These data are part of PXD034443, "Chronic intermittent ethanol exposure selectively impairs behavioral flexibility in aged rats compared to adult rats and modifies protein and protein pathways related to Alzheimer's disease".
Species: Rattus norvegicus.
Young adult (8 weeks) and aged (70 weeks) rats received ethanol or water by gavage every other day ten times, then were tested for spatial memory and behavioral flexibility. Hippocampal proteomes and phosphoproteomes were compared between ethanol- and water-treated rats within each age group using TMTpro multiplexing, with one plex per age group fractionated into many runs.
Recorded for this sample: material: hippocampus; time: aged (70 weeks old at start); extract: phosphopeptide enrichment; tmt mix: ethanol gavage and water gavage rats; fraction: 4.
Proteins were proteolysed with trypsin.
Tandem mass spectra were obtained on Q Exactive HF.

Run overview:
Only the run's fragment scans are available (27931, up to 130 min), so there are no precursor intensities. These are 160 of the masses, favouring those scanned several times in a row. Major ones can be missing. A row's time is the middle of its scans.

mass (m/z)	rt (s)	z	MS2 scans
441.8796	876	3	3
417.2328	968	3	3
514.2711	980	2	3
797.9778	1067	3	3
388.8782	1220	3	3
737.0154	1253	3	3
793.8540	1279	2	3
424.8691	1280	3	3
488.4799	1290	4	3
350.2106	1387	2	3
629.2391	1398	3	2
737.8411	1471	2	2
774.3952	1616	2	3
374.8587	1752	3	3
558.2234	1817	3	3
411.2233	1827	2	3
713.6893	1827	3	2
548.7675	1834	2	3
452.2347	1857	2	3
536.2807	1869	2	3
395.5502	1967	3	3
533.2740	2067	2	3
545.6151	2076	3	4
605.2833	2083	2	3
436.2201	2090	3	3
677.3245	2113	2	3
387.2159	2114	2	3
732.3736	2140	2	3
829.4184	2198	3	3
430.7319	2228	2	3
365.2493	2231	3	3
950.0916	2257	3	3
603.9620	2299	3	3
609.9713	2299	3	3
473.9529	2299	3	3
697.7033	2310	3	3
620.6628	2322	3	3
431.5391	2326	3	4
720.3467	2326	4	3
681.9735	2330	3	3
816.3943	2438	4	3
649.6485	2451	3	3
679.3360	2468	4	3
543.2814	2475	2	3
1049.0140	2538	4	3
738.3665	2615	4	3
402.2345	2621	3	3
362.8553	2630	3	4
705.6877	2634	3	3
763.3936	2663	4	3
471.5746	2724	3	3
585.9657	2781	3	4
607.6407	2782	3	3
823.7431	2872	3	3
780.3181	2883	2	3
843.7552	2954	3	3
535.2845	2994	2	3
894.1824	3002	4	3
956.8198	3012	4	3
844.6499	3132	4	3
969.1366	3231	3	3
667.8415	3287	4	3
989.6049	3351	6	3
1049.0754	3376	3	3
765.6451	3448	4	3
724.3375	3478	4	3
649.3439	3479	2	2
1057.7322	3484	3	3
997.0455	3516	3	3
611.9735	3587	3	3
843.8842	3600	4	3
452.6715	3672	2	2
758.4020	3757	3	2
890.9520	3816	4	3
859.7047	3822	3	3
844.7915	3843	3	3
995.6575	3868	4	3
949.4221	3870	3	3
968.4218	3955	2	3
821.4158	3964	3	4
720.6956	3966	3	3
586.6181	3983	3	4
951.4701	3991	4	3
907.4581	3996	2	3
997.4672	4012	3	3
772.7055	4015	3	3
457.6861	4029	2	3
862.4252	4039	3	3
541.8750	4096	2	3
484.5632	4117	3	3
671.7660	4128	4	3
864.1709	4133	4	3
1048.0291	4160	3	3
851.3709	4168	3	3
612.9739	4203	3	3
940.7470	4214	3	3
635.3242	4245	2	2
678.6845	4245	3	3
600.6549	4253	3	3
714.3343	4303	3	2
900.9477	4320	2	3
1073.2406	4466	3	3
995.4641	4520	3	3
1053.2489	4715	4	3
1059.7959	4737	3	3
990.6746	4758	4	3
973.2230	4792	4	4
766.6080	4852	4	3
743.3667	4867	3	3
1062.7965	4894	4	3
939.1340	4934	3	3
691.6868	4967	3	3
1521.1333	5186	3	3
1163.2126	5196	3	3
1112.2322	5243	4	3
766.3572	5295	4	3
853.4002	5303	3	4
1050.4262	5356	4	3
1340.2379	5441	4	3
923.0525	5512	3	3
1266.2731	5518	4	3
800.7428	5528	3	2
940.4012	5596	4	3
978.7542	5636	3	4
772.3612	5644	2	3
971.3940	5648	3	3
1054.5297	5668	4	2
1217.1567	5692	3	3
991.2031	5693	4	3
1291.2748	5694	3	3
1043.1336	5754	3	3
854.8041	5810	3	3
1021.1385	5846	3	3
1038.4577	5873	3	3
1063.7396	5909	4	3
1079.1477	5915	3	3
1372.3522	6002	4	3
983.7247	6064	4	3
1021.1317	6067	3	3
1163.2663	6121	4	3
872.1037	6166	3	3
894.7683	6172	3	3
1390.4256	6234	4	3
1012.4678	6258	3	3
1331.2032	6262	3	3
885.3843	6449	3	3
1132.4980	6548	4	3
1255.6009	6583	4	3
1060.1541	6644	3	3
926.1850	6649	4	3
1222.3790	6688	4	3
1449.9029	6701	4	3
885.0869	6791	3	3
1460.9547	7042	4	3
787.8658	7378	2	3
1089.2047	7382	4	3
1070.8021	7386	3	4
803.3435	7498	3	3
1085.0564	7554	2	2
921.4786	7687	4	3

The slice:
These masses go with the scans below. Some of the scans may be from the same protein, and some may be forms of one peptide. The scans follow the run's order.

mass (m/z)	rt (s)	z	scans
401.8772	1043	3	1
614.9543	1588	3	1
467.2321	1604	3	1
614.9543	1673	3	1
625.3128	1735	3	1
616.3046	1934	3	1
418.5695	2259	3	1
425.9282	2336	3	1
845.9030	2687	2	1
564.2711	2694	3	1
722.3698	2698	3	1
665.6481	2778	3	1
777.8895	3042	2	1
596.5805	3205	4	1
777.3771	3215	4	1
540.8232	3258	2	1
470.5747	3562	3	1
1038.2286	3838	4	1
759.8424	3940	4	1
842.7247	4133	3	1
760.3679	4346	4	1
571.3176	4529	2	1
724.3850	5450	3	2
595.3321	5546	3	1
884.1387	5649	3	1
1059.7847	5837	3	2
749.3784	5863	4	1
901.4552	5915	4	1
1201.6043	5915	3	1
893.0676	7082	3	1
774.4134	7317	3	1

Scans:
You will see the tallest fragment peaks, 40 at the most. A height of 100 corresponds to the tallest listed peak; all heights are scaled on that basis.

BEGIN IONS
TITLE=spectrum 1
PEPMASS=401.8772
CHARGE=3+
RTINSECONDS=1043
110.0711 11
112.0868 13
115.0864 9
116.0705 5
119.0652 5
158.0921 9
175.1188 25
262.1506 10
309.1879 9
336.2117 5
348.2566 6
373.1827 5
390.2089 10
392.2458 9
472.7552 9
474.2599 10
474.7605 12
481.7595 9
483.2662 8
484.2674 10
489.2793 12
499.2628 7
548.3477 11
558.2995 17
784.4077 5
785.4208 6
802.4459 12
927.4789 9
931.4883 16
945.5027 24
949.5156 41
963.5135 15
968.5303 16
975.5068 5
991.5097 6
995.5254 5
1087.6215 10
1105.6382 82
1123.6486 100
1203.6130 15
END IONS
ID: [TMTpro]-SRS[Phospho]VQSR (prob. 0.99)
Source protein: HECT and RLD domain containing E3 ubiquitin protein ligase family member 1 (Herc1, A0A0G2JTT6)
Peak annotations: 175.1188: y1; 558.2995: y5-H3PO4; 1203.6130: prec; 112.0868: immonium R-NH3; 489.2793: y4; 548.3477: b2; 262.1506: y2; 390.2089: y3; 392.2458: b1; 158.0921: y1-NH3; 309.1879: b3-H3PO4^2+; 373.1827: y3-NH3

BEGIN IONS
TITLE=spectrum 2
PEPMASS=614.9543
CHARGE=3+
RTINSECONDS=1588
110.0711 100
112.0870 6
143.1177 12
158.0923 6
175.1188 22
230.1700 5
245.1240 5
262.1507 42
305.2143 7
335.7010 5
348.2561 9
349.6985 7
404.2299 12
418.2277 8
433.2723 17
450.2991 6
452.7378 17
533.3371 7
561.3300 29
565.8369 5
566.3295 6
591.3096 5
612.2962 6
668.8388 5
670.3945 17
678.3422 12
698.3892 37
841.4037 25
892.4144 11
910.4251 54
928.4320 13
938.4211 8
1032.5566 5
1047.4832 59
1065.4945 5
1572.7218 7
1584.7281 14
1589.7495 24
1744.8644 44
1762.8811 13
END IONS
ID: [TMTpro]-QQHHS[Phospho]YSSLESR (prob. 0.99)
Source protein: Protein lin-7 homolog B (Lin7b, Q9Z252)
Peak annotations: 110.0711: immonium H; 1047.4832: y9-H3PO4; 910.4251: y8-H3PO4; 262.1507: y2; 698.3892: b3; 561.3300: b2; 841.4037: y7; 175.1188: y1; 670.3945: a3; 433.2723: b1; 452.7378: b5-H3PO4^2+; 678.3422: y6; 418.2277: b4^2+; 533.3371: a2; 349.6985: b3^2+; 305.2143: cleaved tag; 112.0870: immonium R-NH3; 158.0923: y1-NH3; 591.3096: y5; 245.1240: y2-NH3

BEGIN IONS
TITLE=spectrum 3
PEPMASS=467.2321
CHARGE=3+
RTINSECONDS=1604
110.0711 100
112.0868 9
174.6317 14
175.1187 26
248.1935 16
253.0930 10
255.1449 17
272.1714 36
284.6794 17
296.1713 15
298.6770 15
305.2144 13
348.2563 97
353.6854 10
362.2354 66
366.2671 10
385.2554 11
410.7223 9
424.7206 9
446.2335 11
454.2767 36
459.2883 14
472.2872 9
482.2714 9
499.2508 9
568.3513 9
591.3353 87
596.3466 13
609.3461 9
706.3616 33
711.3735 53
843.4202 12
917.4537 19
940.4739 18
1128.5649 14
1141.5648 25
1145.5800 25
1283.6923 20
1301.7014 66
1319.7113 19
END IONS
ID: unassigned

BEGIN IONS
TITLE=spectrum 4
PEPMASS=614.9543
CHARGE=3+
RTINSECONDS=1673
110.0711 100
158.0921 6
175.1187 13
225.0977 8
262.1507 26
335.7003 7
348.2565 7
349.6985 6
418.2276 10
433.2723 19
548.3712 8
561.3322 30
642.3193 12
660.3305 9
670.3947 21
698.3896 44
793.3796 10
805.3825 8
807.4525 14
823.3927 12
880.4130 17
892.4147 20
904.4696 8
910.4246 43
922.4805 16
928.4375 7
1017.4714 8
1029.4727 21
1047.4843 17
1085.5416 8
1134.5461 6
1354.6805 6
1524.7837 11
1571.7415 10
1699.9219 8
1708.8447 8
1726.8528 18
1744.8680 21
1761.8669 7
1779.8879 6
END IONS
Same precursor as scan 2. A modification may sit on another residue here, which would move the fragments between the two sites. The peaks in common include scan 2's b1, b2, b3, b3^2+, b4^2+, y1 and y2.
ID: [TMTpro]-QQHHSYS[Phospho]SLESR (prob. 0.55); [TMTpro]-QQHHSYSS[Phospho]LESR (prob. 0.40)
Source protein: Protein lin-7 homolog B (Lin7b, Q9Z252)
Peak annotations for the first candidate: 110.0711: immonium H; 698.3896: b3; 910.4246: y8-H3PO4; 561.3322: b2; 262.1507: y2; 670.3947: a3; 433.2723: b1; 1047.4843: y9-H3PO4; 922.4805: b5; 175.1187: y1; 823.3927: y7-H3PO4; 418.2276: b4^2+; 660.3305: y6-H3PO4; 904.4696: b5-H2O; 1085.5416: b6; 225.0977: int(HS); 349.6985: b3^2+; 158.0921: y1-NH3; 1354.6805: b9-H3PO4

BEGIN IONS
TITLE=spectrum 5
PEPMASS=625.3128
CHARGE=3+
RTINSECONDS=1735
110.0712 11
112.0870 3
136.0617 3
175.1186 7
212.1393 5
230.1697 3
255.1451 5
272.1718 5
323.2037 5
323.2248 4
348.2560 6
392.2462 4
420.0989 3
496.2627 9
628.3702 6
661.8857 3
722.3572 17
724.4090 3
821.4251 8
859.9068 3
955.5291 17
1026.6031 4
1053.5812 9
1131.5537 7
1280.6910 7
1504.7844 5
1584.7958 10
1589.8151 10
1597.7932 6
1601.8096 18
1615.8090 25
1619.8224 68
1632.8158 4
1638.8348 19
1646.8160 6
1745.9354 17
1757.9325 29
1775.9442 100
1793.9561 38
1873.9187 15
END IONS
ID: [TMTpro]-SPRPGSS[Phospho]VPEHSPR (prob. 0.75); [TMTpro]-SPRPGS[Phospho]SVPEHSPR (prob. 0.25)
Source protein: Serine/threonine-protein kinase (Ulk1, D3ZMG0)
Peak annotations for the first candidate: 955.5291: b7-H3PO4; 722.3572: y6; 1873.9187: prec; 110.0712: immonium H; 496.2627: y4; 821.4251: y7; 175.1186: y1; 1280.6910: b10-H3PO4; 1131.5537: y11-H3PO4; 628.3702: b3-NH3; 1504.7844: b12-H3PO4; 323.2037: b3^2+; 255.1451: y2-NH3; 272.1718: y2; 392.2462: b1; 112.0870: immonium R-NH3

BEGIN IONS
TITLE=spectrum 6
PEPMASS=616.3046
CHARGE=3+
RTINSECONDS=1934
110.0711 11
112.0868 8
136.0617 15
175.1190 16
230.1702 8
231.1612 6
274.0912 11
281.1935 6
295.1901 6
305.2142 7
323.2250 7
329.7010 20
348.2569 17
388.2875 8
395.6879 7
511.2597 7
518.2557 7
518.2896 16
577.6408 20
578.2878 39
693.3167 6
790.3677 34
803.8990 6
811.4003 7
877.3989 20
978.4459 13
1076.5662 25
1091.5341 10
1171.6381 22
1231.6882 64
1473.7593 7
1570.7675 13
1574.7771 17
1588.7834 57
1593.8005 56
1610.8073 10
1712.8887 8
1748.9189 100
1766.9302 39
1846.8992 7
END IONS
ID: [TMTpro]-RQS[Phospho]LTSPDSQSTR (prob. 0.99)
Source protein: HECT and RLD domain containing E3 ubiquitin protein ligase family member 1 (Herc1, A0A0G2JTT6)
Peak annotations: 578.2878: y5; 790.3677: y7; 1171.6381: b8-H3PO4; 329.7010: b3-H3PO4^2+; 877.3989: y8; 175.1190: y1; 978.4459: y9; 1091.5341: y10; 112.0868: immonium R-NH3; 1846.8992: prec; 305.2142: cleaved tag; 1473.7593: b11-H3PO4; 395.6879: y7^2+; 231.1612: b1^2+; 295.1901: b2^2+; 693.3167: y6

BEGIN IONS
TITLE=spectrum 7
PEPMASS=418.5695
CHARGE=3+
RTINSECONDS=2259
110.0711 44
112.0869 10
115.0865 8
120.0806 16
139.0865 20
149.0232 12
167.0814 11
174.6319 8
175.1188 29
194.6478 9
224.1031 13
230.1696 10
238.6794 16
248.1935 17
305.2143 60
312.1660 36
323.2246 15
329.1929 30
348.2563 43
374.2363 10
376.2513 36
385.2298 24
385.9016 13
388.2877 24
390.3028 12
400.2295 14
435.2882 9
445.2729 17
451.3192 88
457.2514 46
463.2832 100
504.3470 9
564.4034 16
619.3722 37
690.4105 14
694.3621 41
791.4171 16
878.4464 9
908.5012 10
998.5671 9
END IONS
ID: [TMTpro]-ASPAS[Dehydrated]PGAPGR (prob. 0.80)
Source protein: Voltage-dependent T-type calcium channel subunit alpha-1H (Cacna1h, Q9EQ60), if the peptide is right
Peak annotations: 463.2832: b2; 305.2143: cleaved tag; 457.2514: y5; 348.2563: a1; 694.3621: y8; 376.2513: b1; 312.1660: y7^2+; 329.1929: y3; 175.1188: y1; 139.0865: int(S[Dehydrated]P-CO); 445.2729: b2-H2O; 791.4171: y9; 400.2295: y4; 224.1031: int(S[Dehydrated]PG); 167.0814: int(S[Dehydrated]P); 112.0869: immonium R-NH3; 435.2882: a2; 878.4464: y10

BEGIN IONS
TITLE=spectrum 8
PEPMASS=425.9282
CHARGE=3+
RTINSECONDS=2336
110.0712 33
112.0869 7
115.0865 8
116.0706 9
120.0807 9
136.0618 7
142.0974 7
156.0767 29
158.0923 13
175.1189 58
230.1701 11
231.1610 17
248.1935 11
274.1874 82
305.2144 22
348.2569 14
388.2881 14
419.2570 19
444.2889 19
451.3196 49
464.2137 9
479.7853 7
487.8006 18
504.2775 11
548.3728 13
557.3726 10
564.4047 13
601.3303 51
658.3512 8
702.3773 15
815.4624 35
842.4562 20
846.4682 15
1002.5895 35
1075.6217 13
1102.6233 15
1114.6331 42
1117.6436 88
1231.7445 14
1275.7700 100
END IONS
ID: [TMTpro]-RLTPTEVR (prob. 0.99)
Source protein: Proteasome subunit alpha type-2 (Psma2, P17220)
Peak annotations: 1275.7700: prec; 274.1874: y2; 175.1189: y1; 601.3303: y5; 1002.5895: b6; 815.4624: y7; 305.2144: cleaved tag; 231.1610: b1^2+; 702.3773: y6; 158.0923: y1-NH3; 504.2775: y4; 557.3726: b2-NH3; 112.0869: immonium R-NH3

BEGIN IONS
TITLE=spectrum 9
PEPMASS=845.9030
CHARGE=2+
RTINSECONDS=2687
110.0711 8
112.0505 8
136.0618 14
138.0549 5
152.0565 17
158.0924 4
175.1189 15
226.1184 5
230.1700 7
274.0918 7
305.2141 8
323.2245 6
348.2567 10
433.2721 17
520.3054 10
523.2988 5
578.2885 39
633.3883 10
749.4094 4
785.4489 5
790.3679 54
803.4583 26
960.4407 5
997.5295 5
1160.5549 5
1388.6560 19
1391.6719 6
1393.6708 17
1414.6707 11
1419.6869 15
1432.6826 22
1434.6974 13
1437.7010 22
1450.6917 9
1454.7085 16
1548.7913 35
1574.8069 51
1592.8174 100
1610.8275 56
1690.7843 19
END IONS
Compared with scan 6, the neutral mass is about 156.10 Da lighter. The peaks in common include scan 6's y1, y5 and y7.
ID: [TMTpro]-QSLTS[Phospho]PDSQSTR (prob. 0.90); [TMTpro]-QSLT[Phospho]SPDSQSTR (prob. 0.10)
Source protein: HECT and RLD domain containing E3 ubiquitin protein ligase family member 1 (Herc1, A0A0G2JTT6)
Peak annotations for the first candidate: 790.3679: y7; 578.2885: y5; 803.4583: b5-H3PO4; 1690.7843: prec; 433.2721: b1; 175.1189: y1; 520.3054: b2; 633.3883: b3; 305.2141: cleaved tag; 1160.5549: y11-H3PO4; 960.4407: y9-H3PO4; 158.0924: y1-NH3

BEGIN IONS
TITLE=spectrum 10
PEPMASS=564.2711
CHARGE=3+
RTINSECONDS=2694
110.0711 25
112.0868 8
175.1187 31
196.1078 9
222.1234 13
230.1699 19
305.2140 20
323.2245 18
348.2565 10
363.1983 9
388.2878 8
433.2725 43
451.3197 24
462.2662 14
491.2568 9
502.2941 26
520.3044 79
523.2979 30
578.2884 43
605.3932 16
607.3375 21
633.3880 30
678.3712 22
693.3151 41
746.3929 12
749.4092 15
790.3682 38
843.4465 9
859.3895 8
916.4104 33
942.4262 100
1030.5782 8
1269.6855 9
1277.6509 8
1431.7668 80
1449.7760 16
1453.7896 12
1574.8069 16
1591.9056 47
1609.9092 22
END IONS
Same neutral mass as scan 9, in a different charge state and at about the same time. Shared peaks include that scan's b1, b2, b3, y1, y5 and y7.
ID: [TMTpro]-QSLTS[Phospho]PDSQSTR (prob. 0.85); [TMTpro]-QSLT[Phospho]SPDSQSTR (prob. 0.15)
Source protein: HECT and RLD domain containing E3 ubiquitin protein ligase family member 1 (Herc1, A0A0G2JTT6)
Peak annotations for the first candidate: 520.3044: b2; 578.2884: y5; 433.2725: b1; 693.3151: y6; 790.3682: y7; 175.1187: y1; 633.3880: b3; 502.2941: b2-H2O; 305.2140: cleaved tag; 605.3932: a3; 491.2568: y4; 363.1983: y3; 112.0868: immonium R-NH3; 859.3895: y8-H3PO4

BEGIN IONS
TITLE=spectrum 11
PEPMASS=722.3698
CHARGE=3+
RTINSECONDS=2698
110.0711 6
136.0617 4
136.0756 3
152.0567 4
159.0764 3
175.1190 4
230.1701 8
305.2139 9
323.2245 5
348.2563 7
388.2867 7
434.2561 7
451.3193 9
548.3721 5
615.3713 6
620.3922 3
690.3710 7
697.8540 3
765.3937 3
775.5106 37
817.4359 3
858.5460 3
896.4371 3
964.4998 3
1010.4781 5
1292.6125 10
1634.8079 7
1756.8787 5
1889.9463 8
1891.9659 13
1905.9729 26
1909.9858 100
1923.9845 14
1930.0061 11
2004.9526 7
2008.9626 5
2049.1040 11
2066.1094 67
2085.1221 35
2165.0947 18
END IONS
ID: [TMTpro]-ETETMNQAT[Phospho]PARK[TMTpro] (prob. 0.99)
Source protein: Calcium dependent secretion activator 2 (Cadps2, A0A8I6GDI0)
Peak annotations: 775.5106: y4; 2165.0947: prec; 1292.6125: b9-H3PO4; 305.2139: cleaved tag; 451.3193: y1; 434.2561: b1; 1010.4781: b6; 765.3937: b4; 896.4371: b5; 817.4359: y12-H3PO4^2+; 858.5460: y5-H3PO4

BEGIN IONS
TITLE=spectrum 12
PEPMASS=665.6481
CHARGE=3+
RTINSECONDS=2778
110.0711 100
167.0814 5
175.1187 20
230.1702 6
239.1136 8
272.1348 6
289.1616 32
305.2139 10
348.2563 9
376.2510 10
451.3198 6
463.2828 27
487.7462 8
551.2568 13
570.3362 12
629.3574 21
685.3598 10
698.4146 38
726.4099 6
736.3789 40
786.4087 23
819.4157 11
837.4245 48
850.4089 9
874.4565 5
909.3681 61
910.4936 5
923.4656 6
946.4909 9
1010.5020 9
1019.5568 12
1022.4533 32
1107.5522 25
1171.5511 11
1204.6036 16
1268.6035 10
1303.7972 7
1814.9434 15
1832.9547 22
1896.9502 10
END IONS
ID: [TMTpro]-ASPS[Phospho]PPSHTDGAM[Oxidation]LAR (prob. 0.98)
Source protein: Serine/threonine-protein kinase (Ulk1, D3ZMG0)
Peak annotations: 110.0711: immonium H; 289.1616: y5^2+; 463.2828: b2; 1107.5522: y11-CH4SO; 786.4087: y8-CH4SO; 629.3574: b4-H3PO4; 175.1187: y1; 1204.6036: y12-CH4SO; 570.3362: y6-CH4SO; 1171.5511: y11; 376.2510: b1; 305.2139: cleaved tag; 685.3598: y7-CH4SO; 1268.6035: y12; 850.4089: y8; 1010.5020: y10-CH4SO; 348.2563: a1; 726.4099: b5-H3PO4; 923.4656: y9-CH4SO; 910.4936: b7-H3PO4

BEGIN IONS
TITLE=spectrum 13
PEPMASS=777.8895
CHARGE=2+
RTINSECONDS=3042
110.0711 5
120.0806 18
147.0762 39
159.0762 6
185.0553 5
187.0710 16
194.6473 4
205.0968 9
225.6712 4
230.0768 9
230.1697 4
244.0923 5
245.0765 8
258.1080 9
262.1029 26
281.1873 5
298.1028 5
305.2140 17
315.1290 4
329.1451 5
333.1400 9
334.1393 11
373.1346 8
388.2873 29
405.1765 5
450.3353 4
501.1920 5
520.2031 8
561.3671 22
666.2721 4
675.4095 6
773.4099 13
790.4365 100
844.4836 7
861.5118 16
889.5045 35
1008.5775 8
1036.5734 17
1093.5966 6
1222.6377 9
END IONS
ID: K[TMTpro]QNDVFGEADQ (prob. 0.98)
Source protein: Rab GDP dissociation inhibitor alpha (Gdi1, P50398)
Peak annotations: 790.4365: b4; 147.0762: y1; 889.5045: b5; 262.1029: y2; 561.3671: b2; 120.0806: immonium F; 1036.5734: b6; 305.2140: cleaved tag; 861.5118: a5; 187.0710: int(GE); 773.4099: b4-NH3; 334.1393: int(FGE); 1222.6377: b8; 205.0968: int(FG); 258.1080: int(GEA); 230.0768: int(ND); 333.1400: y3; 1008.5775: a6; 245.0765: y2-NH3; 373.1346: int(GEAD); 675.4095: b3; 159.0762: int(GE-CO); 1093.5966: b7; 501.1920: y5-H2O; 244.0923: y2-H2O; 329.1451: int(NDV); 405.1765: int(FGEA); 666.2721: y6; 315.1290: y3-H2O

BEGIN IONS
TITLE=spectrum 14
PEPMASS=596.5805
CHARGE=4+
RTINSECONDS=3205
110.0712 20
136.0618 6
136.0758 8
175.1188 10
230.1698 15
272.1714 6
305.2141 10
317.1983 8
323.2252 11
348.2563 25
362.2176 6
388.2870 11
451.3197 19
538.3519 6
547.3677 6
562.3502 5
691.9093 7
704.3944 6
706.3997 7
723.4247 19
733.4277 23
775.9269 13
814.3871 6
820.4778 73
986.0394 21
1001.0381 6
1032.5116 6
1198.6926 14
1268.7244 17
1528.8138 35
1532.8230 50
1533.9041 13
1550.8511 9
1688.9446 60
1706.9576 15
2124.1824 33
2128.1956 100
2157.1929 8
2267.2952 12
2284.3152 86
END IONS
ID: [TMTpro]-K[TMTpro]ASESSALT[Phospho]PPTPRPR (prob. 0.90)
Source protein: MICAL-like protein 1 (Micall1, D3ZQL6)
Peak annotations: 820.4778: y7; 733.4277: b9-H3PO4^2+; 723.4247: y6; 1198.6926: b6; 305.2141: cleaved tag; 175.1188: y1; 706.3997: y6-NH3; 691.9093: b8^2+; 272.1714: y2; 362.2176: y6^2+

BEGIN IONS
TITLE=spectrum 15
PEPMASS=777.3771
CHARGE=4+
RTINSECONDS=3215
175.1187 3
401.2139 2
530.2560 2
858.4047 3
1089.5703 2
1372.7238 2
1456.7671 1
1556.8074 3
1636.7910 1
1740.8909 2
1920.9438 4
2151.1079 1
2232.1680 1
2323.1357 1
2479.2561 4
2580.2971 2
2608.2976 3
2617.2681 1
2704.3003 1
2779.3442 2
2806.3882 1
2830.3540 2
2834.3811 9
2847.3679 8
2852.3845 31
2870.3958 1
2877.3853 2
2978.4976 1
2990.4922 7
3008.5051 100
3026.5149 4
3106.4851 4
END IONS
ID: [TMTpro]-SGGGGGGGAARPVSPSPSVLS[Phospho]EGRDEPER (prob. 0.75); [TMTpro]-SGGGGGGGAARPVSPSPS[Phospho]VLSEGRDEPER (prob. 0.10)
Source protein: Calcium dependent secretion activator 2 (Cadps2, A0A8I6GDI0)
Peak annotations for the first candidate: 2834.3811: b28-H3PO4; 3106.4851: prec; 2479.2561: b25-H3PO4; 1556.8074: b16; 2608.2976: b26-H3PO4; 175.1187: y1; 858.4047: y7; 401.2139: y3; 1740.8909: b18; 1089.5703: b11; 530.2560: y4; 1372.7238: b14; 2617.2681: y28-H3PO4; 1636.7910: y15-H3PO4; 2151.1079: b22-H3PO4

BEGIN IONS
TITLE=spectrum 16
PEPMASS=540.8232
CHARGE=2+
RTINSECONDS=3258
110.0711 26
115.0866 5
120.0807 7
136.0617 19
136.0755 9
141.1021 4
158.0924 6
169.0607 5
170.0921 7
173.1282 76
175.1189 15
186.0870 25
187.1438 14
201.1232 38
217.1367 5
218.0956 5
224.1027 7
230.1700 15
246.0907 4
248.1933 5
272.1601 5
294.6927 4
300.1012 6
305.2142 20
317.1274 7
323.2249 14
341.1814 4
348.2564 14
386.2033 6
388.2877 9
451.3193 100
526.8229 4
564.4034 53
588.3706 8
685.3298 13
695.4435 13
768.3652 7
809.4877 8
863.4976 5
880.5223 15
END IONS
ID: TVANMIK[TMTpro] (prob. 0.98)
Source protein: S-phase kinase-associated protein 1 (Skp1, Q6PEC4)
Peak annotations: 451.3193: y1; 173.1282: a2; 564.4034: y2; 201.1232: b2; 186.0870: int(AN); 305.2142: cleaved tag; 880.5223: y5; 695.4435: y3; 809.4877: y4; 317.1274: int(ANM); 158.0924: int(AN-CO); 386.2033: b4; 272.1601: b3; 218.0956: int(NM-CO); 863.4976: y5-NH3; 246.0907: int(NM)

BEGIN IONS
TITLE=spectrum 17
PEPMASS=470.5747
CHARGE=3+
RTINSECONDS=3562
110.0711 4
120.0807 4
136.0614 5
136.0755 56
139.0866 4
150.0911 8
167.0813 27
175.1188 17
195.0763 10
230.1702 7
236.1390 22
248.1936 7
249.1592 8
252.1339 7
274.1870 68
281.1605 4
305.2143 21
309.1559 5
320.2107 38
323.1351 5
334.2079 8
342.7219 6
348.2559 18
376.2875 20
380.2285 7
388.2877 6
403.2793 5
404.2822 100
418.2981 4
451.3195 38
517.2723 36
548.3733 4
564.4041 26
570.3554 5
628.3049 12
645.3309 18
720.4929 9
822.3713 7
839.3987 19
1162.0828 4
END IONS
ID: [TMTpro]-VPS[Phospho]PQGADVR (prob. 0.99)
Source protein: Serine/threonine-protein kinase (Ulk1, D3ZMG0)
Peak annotations: 404.2822: b1; 274.1870: y2; 517.2723: y5; 305.2143: cleaved tag; 376.2875: a1; 645.3309: y6; 175.1188: y1; 628.3049: y6-NH3; 570.3554: b3-H3PO4

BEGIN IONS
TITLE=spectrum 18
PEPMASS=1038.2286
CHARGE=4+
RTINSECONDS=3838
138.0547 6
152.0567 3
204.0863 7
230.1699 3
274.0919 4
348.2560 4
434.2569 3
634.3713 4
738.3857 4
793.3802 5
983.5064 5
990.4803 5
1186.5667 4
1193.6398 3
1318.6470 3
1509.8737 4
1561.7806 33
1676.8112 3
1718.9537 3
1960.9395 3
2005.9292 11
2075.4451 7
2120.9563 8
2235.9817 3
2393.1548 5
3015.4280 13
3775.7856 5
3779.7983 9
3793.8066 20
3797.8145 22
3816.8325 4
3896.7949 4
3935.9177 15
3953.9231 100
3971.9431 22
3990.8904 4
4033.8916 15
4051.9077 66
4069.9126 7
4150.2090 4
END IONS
ID: [TMTpro]-ESLLSGEGK[TMTpro]GS[Phospho]T[Phospho]DDEAEDSRPSTGTHPGASPGPR (prob. 0.45); [TMTpro]-ESLLS[Phospho]GEGK[TMTpro]GS[Phospho]TDDEAEDSRPSTGTHPGASPGPR (prob. 0.25); [TMTpro]-ESLLS[Phospho]GEGK[TMTpro]GST[Phospho]DDEAEDSRPSTGTHPGASPGPR (prob. 0.10)
Source protein: Voltage-dependent T-type calcium channel subunit alpha-1H (Cacna1h, Q9EQ60)
Peak annotations for the first candidate: 1561.7806: y16; 2005.9292: y20; 2120.9563: y21; 2075.4451: prec^2+; 634.3713: b3; 738.3857: y8; 1509.8737: b9; 1318.6470: y14; 434.2569: b1; 2235.9817: y22; 1676.8112: y17

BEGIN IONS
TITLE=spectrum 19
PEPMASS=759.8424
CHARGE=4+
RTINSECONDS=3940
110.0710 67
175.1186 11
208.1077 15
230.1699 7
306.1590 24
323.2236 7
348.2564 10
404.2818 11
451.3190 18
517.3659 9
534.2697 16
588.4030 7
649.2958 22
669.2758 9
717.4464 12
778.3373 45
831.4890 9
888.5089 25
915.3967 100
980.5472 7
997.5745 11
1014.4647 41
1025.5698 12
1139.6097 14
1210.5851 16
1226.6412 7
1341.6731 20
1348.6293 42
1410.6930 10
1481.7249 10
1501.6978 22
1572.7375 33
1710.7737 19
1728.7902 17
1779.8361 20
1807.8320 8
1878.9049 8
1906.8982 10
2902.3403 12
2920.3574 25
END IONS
ID: [TMTpro]-VLAENGHNSDC[Carbamidomethyl]ASS[Phospho]PVVHEDVEMR (prob. 0.80); [TMTpro]-VLAENGHNSDC[Carbamidomethyl]AS[Phospho]SPVVHEDVEMR (prob. 0.15)
Source protein: HECT and RLD domain containing E3 ubiquitin protein ligase family member 1 (Herc1, A0A0G2JTT6)
Peak annotations for the first candidate: 915.3967: y7; 110.0710: immonium H; 778.3373: y6; 1014.4647: y8; 1572.7375: b12; 888.5089: b6; 306.1590: y2; 649.2958: y5; 1501.6978: b11; 1341.6731: b10; 1728.7902: b14-H3PO4; 1210.5851: y10; 534.2697: y4; 1139.6097: b8; 717.4464: b4; 1025.5698: b7; 404.2818: b1; 175.1186: y1; 997.5745: a7; 831.4890: b5; 517.3659: b2; 1226.6412: b9; 588.4030: b3

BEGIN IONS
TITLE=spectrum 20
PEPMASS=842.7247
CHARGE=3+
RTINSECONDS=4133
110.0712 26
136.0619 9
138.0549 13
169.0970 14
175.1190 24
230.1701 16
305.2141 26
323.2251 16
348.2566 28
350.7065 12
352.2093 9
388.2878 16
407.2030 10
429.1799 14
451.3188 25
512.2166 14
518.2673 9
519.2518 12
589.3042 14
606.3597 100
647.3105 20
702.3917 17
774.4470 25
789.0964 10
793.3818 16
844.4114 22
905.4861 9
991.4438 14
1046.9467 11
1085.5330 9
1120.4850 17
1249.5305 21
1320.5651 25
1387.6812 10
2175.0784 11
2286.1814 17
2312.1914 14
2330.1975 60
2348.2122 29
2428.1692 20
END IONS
ID: [Acetyl]-MK[TMTpro]PAMETAAEENTEQSQER (prob. 0.90)
Source protein: Glycoprotein m6b (Gpm6b, A0A0G2JZB8)
Peak annotations: 606.3597: b2; 305.2141: cleaved tag; 774.4470: b4; 1320.5651: y11; 175.1190: y1; 1249.5305: y10; 647.3105: y5; 1120.4850: y9; 991.4438: y8; 429.1799: int(PAME); 519.2518: y4; 905.4861: b5; 352.2093: b3^2+

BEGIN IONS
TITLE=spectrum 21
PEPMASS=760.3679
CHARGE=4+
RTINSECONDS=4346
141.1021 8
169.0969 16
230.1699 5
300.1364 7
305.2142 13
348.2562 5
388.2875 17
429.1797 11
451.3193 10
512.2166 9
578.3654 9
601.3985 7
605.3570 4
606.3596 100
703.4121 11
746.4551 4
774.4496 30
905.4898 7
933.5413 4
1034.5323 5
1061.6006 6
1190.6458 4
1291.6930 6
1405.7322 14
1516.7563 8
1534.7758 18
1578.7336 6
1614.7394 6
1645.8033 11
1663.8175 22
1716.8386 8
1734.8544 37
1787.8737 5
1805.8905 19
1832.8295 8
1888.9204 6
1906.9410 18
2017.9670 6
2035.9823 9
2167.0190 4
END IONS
Relative to scan 20, this peptide measures about 512.29 Da heavier. The peaks in common include that scan's b2, b4 and b5. Shifted by that mass: that scan's y11 to 1832.8295 (y12 here).
ID: [Acetyl]-MK[TMTpro]PAMETAAEENTEQS[Phospho]QERK[TMTpro] (prob. 0.98)
Source protein: Glycoprotein m6b (Gpm6b, A0A0G2JZB8)
Peak annotations: 606.3596: b2; 1734.8544: y12-H3PO4; 774.4496: b4; 1663.8175: y11-H3PO4; 1805.8905: y13-H3PO4; 1906.9410: y14-H3PO4; 1534.7758: y10-H3PO4; 169.0969: int(PA); 1405.7322: y9-H3PO4; 305.2142: cleaved tag; 703.4121: b3; 429.1797: int(PAME); 451.3193: y1; 578.3654: a2; 2035.9823: y15-H3PO4; 141.1021: int(PA-CO); 1832.8295: y12; 601.3985: int(K[TMTpro]PA); 300.1364: int(PAM); 905.4898: b5; 1061.6006: y6-H3PO4; 1291.6930: y8-H3PO4; 1614.7394: y10-H2O; 1034.5323: b6; 933.5413: y5-H3PO4; 1190.6458: y7-H3PO4; 746.4551: a4; 2167.0190: y16-H3PO4

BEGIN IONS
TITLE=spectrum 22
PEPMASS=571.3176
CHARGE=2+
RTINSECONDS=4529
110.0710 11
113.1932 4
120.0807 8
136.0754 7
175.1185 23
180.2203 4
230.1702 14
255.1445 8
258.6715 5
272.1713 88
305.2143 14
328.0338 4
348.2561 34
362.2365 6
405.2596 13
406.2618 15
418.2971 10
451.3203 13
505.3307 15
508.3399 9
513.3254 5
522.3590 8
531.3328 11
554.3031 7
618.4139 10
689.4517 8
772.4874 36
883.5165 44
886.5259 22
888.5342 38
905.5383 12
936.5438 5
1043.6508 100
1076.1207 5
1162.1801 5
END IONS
ID: [TMTpro]-ISLAT[Phospho]PR (prob. 0.95)
Source protein: Neurobeachin (Nbea, A0A8I6AP41)
Peak annotations: 272.1713: y2; 772.4874: b5-H3PO4; 175.1185: y1; 505.3307: b2; 305.2143: cleaved tag; 418.2971: b1; 618.4139: b3; 255.1445: y2-NH3; 689.4517: b4

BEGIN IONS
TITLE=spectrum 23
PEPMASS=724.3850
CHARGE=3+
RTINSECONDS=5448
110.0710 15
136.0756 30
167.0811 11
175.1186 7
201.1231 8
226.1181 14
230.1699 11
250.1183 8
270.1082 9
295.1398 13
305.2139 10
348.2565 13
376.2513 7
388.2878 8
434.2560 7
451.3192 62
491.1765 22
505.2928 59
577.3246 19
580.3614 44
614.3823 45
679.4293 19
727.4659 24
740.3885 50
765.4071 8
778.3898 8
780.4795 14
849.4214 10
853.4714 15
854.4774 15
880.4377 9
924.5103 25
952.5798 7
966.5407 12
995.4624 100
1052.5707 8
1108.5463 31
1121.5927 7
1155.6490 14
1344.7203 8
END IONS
ID: [TMTpro]-SNAYLAQS[Phospho]PQLYK[TMTpro] (prob. 0.99)
Source protein: Aspartate--tRNA ligase, cytoplasmic (Dars1, P15178)
Peak annotations: 451.3192: y1; 740.3885: b4; 614.3823: y2; 136.0756: immonium Y; 924.5103: b6; 727.4659: y3; 577.3246: b3; 854.4774: b5 iso1; 853.4714: b5; 305.2139: cleaved tag; 1052.5707: b7; 1121.5927: b8-H3PO4; 952.5798: y5

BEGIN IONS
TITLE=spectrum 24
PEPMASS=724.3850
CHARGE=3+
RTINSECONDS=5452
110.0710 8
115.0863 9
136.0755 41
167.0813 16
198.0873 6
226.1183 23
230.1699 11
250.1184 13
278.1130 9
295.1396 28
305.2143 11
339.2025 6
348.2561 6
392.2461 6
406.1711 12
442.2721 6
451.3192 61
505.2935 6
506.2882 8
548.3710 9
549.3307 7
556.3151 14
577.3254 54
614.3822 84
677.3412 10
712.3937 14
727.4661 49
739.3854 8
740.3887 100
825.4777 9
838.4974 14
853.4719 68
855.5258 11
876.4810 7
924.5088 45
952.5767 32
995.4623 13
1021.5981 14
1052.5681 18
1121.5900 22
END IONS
The same precursor as scan 23 and at about the same time. The peaks in common include scan 23's b4, b5, b6, b7, y1, y2, y3 and y5.
ID: [TMTpro]-SNAYLAQS[Phospho]PQLYK[TMTpro] (prob. 0.99)
Source protein: Aspartate--tRNA ligase, cytoplasmic (Dars1, P15178)
Peak annotations: 740.3887: b4; 614.3822: y2; 853.4719: b5; 451.3192: y1; 577.3254: b3; 727.4661: y3; 924.5088: b6; 136.0755: immonium Y; 952.5767: y5; 226.1183: int(PQ); 1121.5900: b8-H3PO4; 1052.5681: b7; 712.3937: a4; 1021.5981: y6-H3PO4; 838.4974: y4-NH3; 305.2143: cleaved tag; 855.5258: y4; 825.4777: a5; 506.2882: b2; 549.3307: a3; 339.2025: int(PQL); 392.2461: b1

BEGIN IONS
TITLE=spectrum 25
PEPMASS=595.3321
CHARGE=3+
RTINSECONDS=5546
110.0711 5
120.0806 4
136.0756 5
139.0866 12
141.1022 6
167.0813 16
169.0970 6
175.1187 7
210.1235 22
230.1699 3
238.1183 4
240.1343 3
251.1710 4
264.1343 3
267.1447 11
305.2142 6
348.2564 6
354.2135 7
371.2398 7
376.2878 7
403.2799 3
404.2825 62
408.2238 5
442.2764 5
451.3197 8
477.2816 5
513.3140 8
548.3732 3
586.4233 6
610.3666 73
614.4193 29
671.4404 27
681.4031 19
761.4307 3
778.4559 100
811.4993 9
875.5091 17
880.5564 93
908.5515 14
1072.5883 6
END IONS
ID: [TMTpro]-VPLGAS[Phospho]PPAPAAPVR (prob. 0.99)
Source protein: Voltage-dependent T-type calcium channel subunit alpha-1H (Cacna1h, Q9EQ60)
Peak annotations: 778.4559: y8; 610.3666: y6; 404.2825: b1; 614.4193: b3; 671.4404: b4; 681.4031: y7; 875.5091: y9; 908.5515: b7-H3PO4; 811.4993: b6-H3PO4; 513.3140: y5; 175.1187: y1; 371.2398: y3; 354.2135: y3-NH3; 376.2878: a1; 305.2142: cleaved tag; 169.0970: int(PA); 1072.5883: y12-H3PO4; 586.4233: a3; 141.1022: int(PA-CO); 442.2764: y4; 408.2238: int(PAPAA); 240.1343: int(APA); 761.4307: y8-NH3

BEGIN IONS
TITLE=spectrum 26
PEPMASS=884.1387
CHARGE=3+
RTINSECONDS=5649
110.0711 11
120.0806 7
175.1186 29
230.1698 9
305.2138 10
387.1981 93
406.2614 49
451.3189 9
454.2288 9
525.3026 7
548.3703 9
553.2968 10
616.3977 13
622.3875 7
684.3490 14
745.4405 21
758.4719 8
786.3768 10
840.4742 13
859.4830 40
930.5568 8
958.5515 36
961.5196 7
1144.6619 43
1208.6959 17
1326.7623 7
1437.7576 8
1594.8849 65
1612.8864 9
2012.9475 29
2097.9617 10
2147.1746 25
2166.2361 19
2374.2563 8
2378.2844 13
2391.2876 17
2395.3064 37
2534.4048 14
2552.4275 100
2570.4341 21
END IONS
ID: [TMTpro]-TPLENVPGNLS[Phospho]PIK[TMTpro]DPDR (prob. 0.99)
Source protein: Neurobeachin (Nbea, A0A8I6AP41)
Peak annotations: 387.1981: y3; 1594.8849: y12-H3PO4; 406.2614: b1; 1144.6619: y7; 859.4830: b5; 958.5515: b6; 175.1186: y1; 2147.1746: y17-H3PO4; 745.4405: b4; 2166.2361: b15-H3PO4; 616.3977: b3; 305.2138: cleaved tag; 553.2968: int(PLENV); 454.2288: int(PLEN); 930.5568: a6; 758.4719: int(PIK[TMTpro]D); 1326.7623: y9-H3PO4

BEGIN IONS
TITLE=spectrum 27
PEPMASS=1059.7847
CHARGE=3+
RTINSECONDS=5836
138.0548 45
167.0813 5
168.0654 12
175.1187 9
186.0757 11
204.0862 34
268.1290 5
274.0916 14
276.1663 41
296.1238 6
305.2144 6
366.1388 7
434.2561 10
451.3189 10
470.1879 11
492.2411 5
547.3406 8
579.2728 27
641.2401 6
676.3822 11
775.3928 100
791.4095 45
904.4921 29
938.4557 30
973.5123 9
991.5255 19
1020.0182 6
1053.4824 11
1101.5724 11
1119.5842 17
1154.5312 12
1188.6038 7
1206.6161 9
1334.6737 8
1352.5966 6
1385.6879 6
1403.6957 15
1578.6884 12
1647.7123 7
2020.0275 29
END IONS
ID: [TMTpro]-EIEDLSQSQS[Phospho]PES[Phospho]ETDYPVSTDTR (prob. 0.98)
Source protein: Neurobeachin (Nbea, A0A8I6AP41)
Peak annotations: 775.3928: y7; 791.4095: b4; 276.1663: y2; 938.4557: y8; 904.4921: b5; 579.2728: y5; 991.5255: b6; 1119.5842: b7; 1403.6957: b10-H3PO4; 1154.5312: y10; 1578.6884: y14-H3PO4; 676.3822: b3; 1101.5724: b7-H2O; 1053.4824: y9; 434.2561: b1; 1206.6161: b8; 175.1187: y1; 973.5123: b6-H2O; 1334.6737: b9; 547.3406: b2; 1188.6038: b8-H2O; 1352.5966: y12-H3PO4; 305.2144: cleaved tag; 492.2411: y4

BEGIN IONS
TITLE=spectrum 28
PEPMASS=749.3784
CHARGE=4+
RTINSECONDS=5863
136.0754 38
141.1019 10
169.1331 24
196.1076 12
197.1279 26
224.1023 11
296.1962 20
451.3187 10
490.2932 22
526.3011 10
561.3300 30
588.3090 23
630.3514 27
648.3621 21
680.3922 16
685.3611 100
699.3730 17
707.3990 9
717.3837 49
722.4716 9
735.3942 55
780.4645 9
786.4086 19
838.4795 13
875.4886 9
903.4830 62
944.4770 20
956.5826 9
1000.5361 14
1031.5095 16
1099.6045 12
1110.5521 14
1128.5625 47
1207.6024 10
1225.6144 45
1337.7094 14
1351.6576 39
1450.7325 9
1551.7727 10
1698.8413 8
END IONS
ID: [TMTpro]-AGGASSPAPVVFTVGS[Phospho]PPSGTTPPQSTR (prob. 0.99)
Source protein: Serine/threonine-protein kinase (Ulk1, D3ZMG0)
Peak annotations: 685.3611: y6; 903.4830: b8; 735.3942: b6; 717.3837: b6-H2O; 1128.5625: y11; 1225.6144: y12; 1351.6576: y14-H3PO4; 561.3300: b4; 630.3514: b5-H2O; 197.1279: int(PV); 169.1331: int(PV-CO); 588.3090: y5; 490.2932: b3; 648.3621: b5; 296.1962: int(PVV); 944.4770: y9; 786.4086: y7; 1031.5095: y10; 1000.5361: b9; 1110.5521: y11-H2O; 1099.6045: b10; 1207.6024: y12-H2O; 1551.7727: y16-H3PO4; 875.4886: a8; 1450.7325: y15-H3PO4; 707.3990: a6; 1698.8413: y17-H3PO4

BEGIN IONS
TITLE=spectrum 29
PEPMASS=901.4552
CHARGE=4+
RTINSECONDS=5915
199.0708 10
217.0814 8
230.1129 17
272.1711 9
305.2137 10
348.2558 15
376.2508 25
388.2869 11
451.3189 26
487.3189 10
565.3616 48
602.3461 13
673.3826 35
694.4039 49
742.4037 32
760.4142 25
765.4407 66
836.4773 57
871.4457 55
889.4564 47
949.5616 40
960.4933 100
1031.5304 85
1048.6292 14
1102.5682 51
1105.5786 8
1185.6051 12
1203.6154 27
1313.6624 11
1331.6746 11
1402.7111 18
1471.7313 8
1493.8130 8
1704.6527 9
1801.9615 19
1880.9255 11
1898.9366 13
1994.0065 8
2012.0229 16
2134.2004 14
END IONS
ID: [TMTpro]-APEASEAAATQAS[Phospho]PTTQLSETQVLAAENK[TMTpro] (prob. 0.75); [TMTpro]-APEASEAAATQASPTT[Phospho]QLSETQVLAAENK[TMTpro] (prob. 0.10); [TMTpro]-APEASEAAATQASPT[Phospho]TQLSETQVLAAENK[TMTpro] (prob. 0.10)
Source protein: Melanoma-associated antigen D1 (Maged2, A0A0G2K8U1)
Peak annotations for the first candidate: 960.4933: b7; 1031.5304: b8; 765.4407: y4; 836.4773: y5; 871.4457: b6-H2O; 1102.5682: b9; 694.4039: y3; 565.3616: y2; 889.4564: b6; 949.5616: y6; 673.3826: b4; 742.4037: b5-H2O; 1203.6154: b10; 451.3189: y1; 760.4142: b5; 376.2508: b1; 1402.7111: b12; 230.1129: int(TQ); 2012.0229: b18-H3PO4; 348.2558: a1; 1048.6292: y7; 602.3461: b3; 1898.9366: b17-H3PO4; 1185.6051: b10-H2O; 1331.6746: b11; 1313.6624: b11-H2O; 305.2137: cleaved tag; 199.0708: int(SE-H2O); 1493.8130: y11; 217.0814: int(SE); 1471.7313: b13-H3PO4

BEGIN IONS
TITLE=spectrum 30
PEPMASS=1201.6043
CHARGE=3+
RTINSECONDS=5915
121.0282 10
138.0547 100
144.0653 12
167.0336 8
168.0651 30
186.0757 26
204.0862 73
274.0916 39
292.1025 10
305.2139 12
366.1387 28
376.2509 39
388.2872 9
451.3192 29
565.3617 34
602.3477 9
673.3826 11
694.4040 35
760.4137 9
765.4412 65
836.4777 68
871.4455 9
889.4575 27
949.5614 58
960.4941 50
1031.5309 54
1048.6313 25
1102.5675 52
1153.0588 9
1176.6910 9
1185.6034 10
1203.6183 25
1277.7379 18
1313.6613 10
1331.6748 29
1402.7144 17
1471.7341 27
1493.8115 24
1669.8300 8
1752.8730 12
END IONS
ID: [TMTpro]-APEASEAAATQAS[Phospho]PTTQLSETQVLAAENK[TMTpro] (prob. 0.85); [TMTpro]-APEASEAAATQASPT[Phospho]TQLSETQVLAAENK[TMTpro] (prob. 0.05)
Source protein: Melanoma-associated antigen D1 (Maged2, A0A0G2K8U1)
Peak annotations for the first candidate: 836.4777: y5; 765.4412: y4; 949.5614: y6; 1031.5309: b8; 1102.5675: b9; 960.4941: b7; 376.2509: b1; 694.4040: y3; 565.3617: y2; 451.3192: y1; 1331.6748: b11; 1471.7341: b13-H3PO4; 889.4575: b6; 1048.6313: y7; 1203.6183: b10; 1493.8115: y11; 1277.7379: y9; 1402.7144: b12; 305.2139: cleaved tag; 673.3826: b4; 1185.6034: b10-H2O; 1313.6613: b11-H2O; 871.4455: b6-H2O; 1176.6910: y8; 602.3477: b3; 760.4137: b5; 1669.8300: b15-H3PO4

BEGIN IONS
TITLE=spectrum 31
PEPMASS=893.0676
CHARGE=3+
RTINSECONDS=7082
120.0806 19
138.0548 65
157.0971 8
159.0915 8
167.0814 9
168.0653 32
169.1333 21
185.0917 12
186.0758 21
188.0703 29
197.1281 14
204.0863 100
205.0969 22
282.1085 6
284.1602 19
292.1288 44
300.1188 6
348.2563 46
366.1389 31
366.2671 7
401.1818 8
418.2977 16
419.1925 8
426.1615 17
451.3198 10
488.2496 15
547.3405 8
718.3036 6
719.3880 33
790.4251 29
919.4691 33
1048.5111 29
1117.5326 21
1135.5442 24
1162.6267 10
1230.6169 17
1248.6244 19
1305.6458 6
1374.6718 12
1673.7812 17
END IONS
ID: [TMTpro]-LEGDAEESLGS[Phospho]PSDPSFSPVSW (prob. 0.75); [TMTpro]-LEGDAEESLGSPSDPSFS[Phospho]PVSW (prob. 0.10); [TMTpro]-LEGDAEESLGSPS[Phospho]DPSFSPVSW (prob. 0.10)
Source protein: HECT and RLD domain containing E3 ubiquitin protein ligase family member 1 (Herc1, A0A0G2JTT6)
Peak annotations for the first candidate: 292.1288: y2; 719.3880: b4; 919.4691: b6; 790.4251: b5; 1048.5111: b7; 1135.5442: b8; 205.0969: y1; 1117.5326: b8-H2O; 169.1333: int(PV-CO); 120.0806: immonium F; 1248.6244: b9; 284.1602: int(SPV); 1673.7812: b14-H3PO4; 1230.6169: b9-H2O; 418.2977: b1; 488.2496: y4; 197.1281: int(PV); 1374.6718: b11-H3PO4; 185.0917: int(PS); 167.0814: int(PS-H2O); 547.3405: b2; 159.0915: immonium W; 419.1925: int(PSFS); 157.0971: int(PS-CO); 1305.6458: b10; 300.1188: int(PSD); 282.1085: int(PSD-H2O)

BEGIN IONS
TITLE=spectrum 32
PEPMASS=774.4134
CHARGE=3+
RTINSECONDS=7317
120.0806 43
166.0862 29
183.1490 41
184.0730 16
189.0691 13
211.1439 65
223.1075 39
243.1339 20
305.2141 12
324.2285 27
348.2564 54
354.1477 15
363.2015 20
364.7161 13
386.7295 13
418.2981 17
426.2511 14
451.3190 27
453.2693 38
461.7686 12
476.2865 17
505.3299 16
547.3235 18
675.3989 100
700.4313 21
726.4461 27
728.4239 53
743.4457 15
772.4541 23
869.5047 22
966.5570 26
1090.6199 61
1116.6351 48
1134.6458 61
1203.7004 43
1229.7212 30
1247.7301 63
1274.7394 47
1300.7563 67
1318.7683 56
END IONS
ID: [TMTpro]-LSTS[Phospho]PPPPAIAVPLLEMGF (prob. 0.85); [TMTpro]-LST[Phospho]SPPPPAIAVPLLEMGF (prob. 0.10)
Source protein: HECT and RLD domain containing E3 ubiquitin protein ligase family member 1 (Herc1, A0A0G2JTT6)
Peak annotations for the first candidate: 675.3989: b4-H3PO4; 1247.7301: b10-H3PO4; 1134.6458: b9-H3PO4; 1318.7683: b11-H3PO4; 120.0806: immonium F; 223.1075: y2; 453.2693: int(PLLE); 166.0862: y1; 324.2285: int(PLL); 966.5570: b7-H3PO4; 772.4541: b5-H3PO4; 869.5047: b6-H3PO4; 363.2015: int(PPPA); 547.3235: int(PPPAIA); 476.2865: int(PPPAI); 418.2981: b1; 505.3299: b2; 354.1477: y3; 305.2141: cleaved tag

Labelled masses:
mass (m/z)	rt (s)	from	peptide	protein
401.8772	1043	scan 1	[TMTpro]-SRS[Phospho]VQSR	Herc1
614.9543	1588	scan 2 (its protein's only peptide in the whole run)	[TMTpro]-QQHHS[Phospho]YSSLESR	Lin7b (rests on one peptide)
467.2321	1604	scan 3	no label	-
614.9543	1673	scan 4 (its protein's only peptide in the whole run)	[TMTpro]-QQHHSYS[Phospho]SLESR (site uncertain)	Lin7b (rests on one peptide)
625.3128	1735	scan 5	[TMTpro]-SPRPGSS[Phospho]VPEHSPR (site uncertain)	Ulk1
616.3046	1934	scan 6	[TMTpro]-RQS[Phospho]LTSPDSQSTR	Herc1
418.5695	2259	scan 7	[TMTpro]-ASPAS[Dehydrated]PGAPGR (uncertain)	Cacna1h, if the peptide is right
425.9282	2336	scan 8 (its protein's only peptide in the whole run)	[TMTpro]-RLTPTEVR	Psma2 (rests on one peptide)
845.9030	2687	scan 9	[TMTpro]-QSLTS[Phospho]PDSQSTR (site uncertain)	Herc1
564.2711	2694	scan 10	[TMTpro]-QSLTS[Phospho]PDSQSTR (site uncertain)	Herc1
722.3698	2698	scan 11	[TMTpro]-ETETMNQAT[Phospho]PARK[TMTpro]	Cadps2
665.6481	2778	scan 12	[TMTpro]-ASPS[Phospho]PPSHTDGAM[Oxidation]LAR	Ulk1
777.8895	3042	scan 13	K[TMTpro]QNDVFGEADQ	Gdi1
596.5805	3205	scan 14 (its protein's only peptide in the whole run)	[TMTpro]-K[TMTpro]ASESSALT[Phospho]PPTPRPR	Micall1 (rests on one peptide)
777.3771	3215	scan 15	[TMTpro]-SGGGGGGGAARPVSPSPSVLS[Phospho]EGRDEPER (site uncertain)	Cadps2
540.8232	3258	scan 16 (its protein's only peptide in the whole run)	TVANMIK[TMTpro]	Skp1 (rests on one peptide)
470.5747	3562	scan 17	[TMTpro]-VPS[Phospho]PQGADVR	Ulk1
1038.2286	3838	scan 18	[TMTpro]-ESLLSGEGK[TMTpro]GS[Phospho]T[Phospho]DDEAEDSRPSTGTHPGASPGPR (site uncertain)	Cacna1h
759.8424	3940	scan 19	[TMTpro]-VLAENGHNSDC[Carbamidomethyl]ASS[Phospho]PVVHEDVEMR (site uncertain)	Herc1
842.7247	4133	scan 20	[Acetyl]-MK[TMTpro]PAMETAAEENTEQSQER	Gpm6b
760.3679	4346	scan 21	[Acetyl]-MK[TMTpro]PAMETAAEENTEQS[Phospho]QERK[TMTpro]	Gpm6b
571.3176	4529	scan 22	[TMTpro]-ISLAT[Phospho]PR	Nbea
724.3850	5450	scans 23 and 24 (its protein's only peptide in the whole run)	[TMTpro]-SNAYLAQS[Phospho]PQLYK[TMTpro]	Dars1 (rests on one peptide)
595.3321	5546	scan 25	[TMTpro]-VPLGAS[Phospho]PPAPAAPVR	Cacna1h
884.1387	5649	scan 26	[TMTpro]-TPLENVPGNLS[Phospho]PIK[TMTpro]DPDR	Nbea
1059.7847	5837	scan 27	[TMTpro]-EIEDLSQSQS[Phospho]PES[Phospho]ETDYPVSTDTR	Nbea
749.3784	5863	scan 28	[TMTpro]-AGGASSPAPVVFTVGS[Phospho]PPSGTTPPQSTR	Ulk1
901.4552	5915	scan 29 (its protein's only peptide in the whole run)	[TMTpro]-APEASEAAATQAS[Phospho]PTTQLSETQVLAAENK[TMTpro] (site uncertain)	Maged2 (rests on one peptide)
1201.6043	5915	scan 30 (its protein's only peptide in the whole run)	[TMTpro]-APEASEAAATQAS[Phospho]PTTQLSETQVLAAENK[TMTpro] (site uncertain)	Maged2 (rests on one peptide)
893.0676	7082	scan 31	[TMTpro]-LEGDAEESLGS[Phospho]PSDPSFSPVSW (site uncertain)	Herc1
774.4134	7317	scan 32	[TMTpro]-LSTS[Phospho]PPPPAIAVPLLEMGF (site uncertain)	Herc1

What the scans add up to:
- Scans 1, 6, 9, 10, 19, 31 and 32: 6 peptides of HECT and RLD domain containing E3 ubiquitin protein ligase family member 1 (Herc1, A0A0G2JTT6). These scans cover residues 2256-2262, 2535-2558, 2716-2728, 2742-2760 and 3481-3502 of its 4869 residues.
- Scans 5, 12, 17 and 28: 4 peptides of Serine/threonine-protein kinase (Ulk1, D3ZMG0). These scans cover residues 476-491, 525-534, 538-551 and 748-775 of its 1057 residues.
- Scans 11 and 15: 2 peptides of Calcium dependent secretion activator 2 (Cadps2, A0A8I6GDI0). These scans cover residues 48-76 and 835-847 of its 1307 residues.
- Scans 18 and 25: 2 peptides of Voltage-dependent T-type calcium channel subunit alpha-1H (Cacna1h, Q9EQ60). These scans cover residues 13-27 and 1161-1194 of its 2359 residues. Scan 7 may belong here too.
- Scans 20 and 21: 2 peptides of Glycoprotein m6b (Gpm6b, A0A0G2JZB8). These scans cover residues 1-20 of its 328 residues.
- Scans 22, 26 and 27: 3 peptides of Neurobeachin (Nbea, A0A8I6AP41). These scans cover residues 994-1017, 1508-1525 and 2260-2266 of its 2956 residues.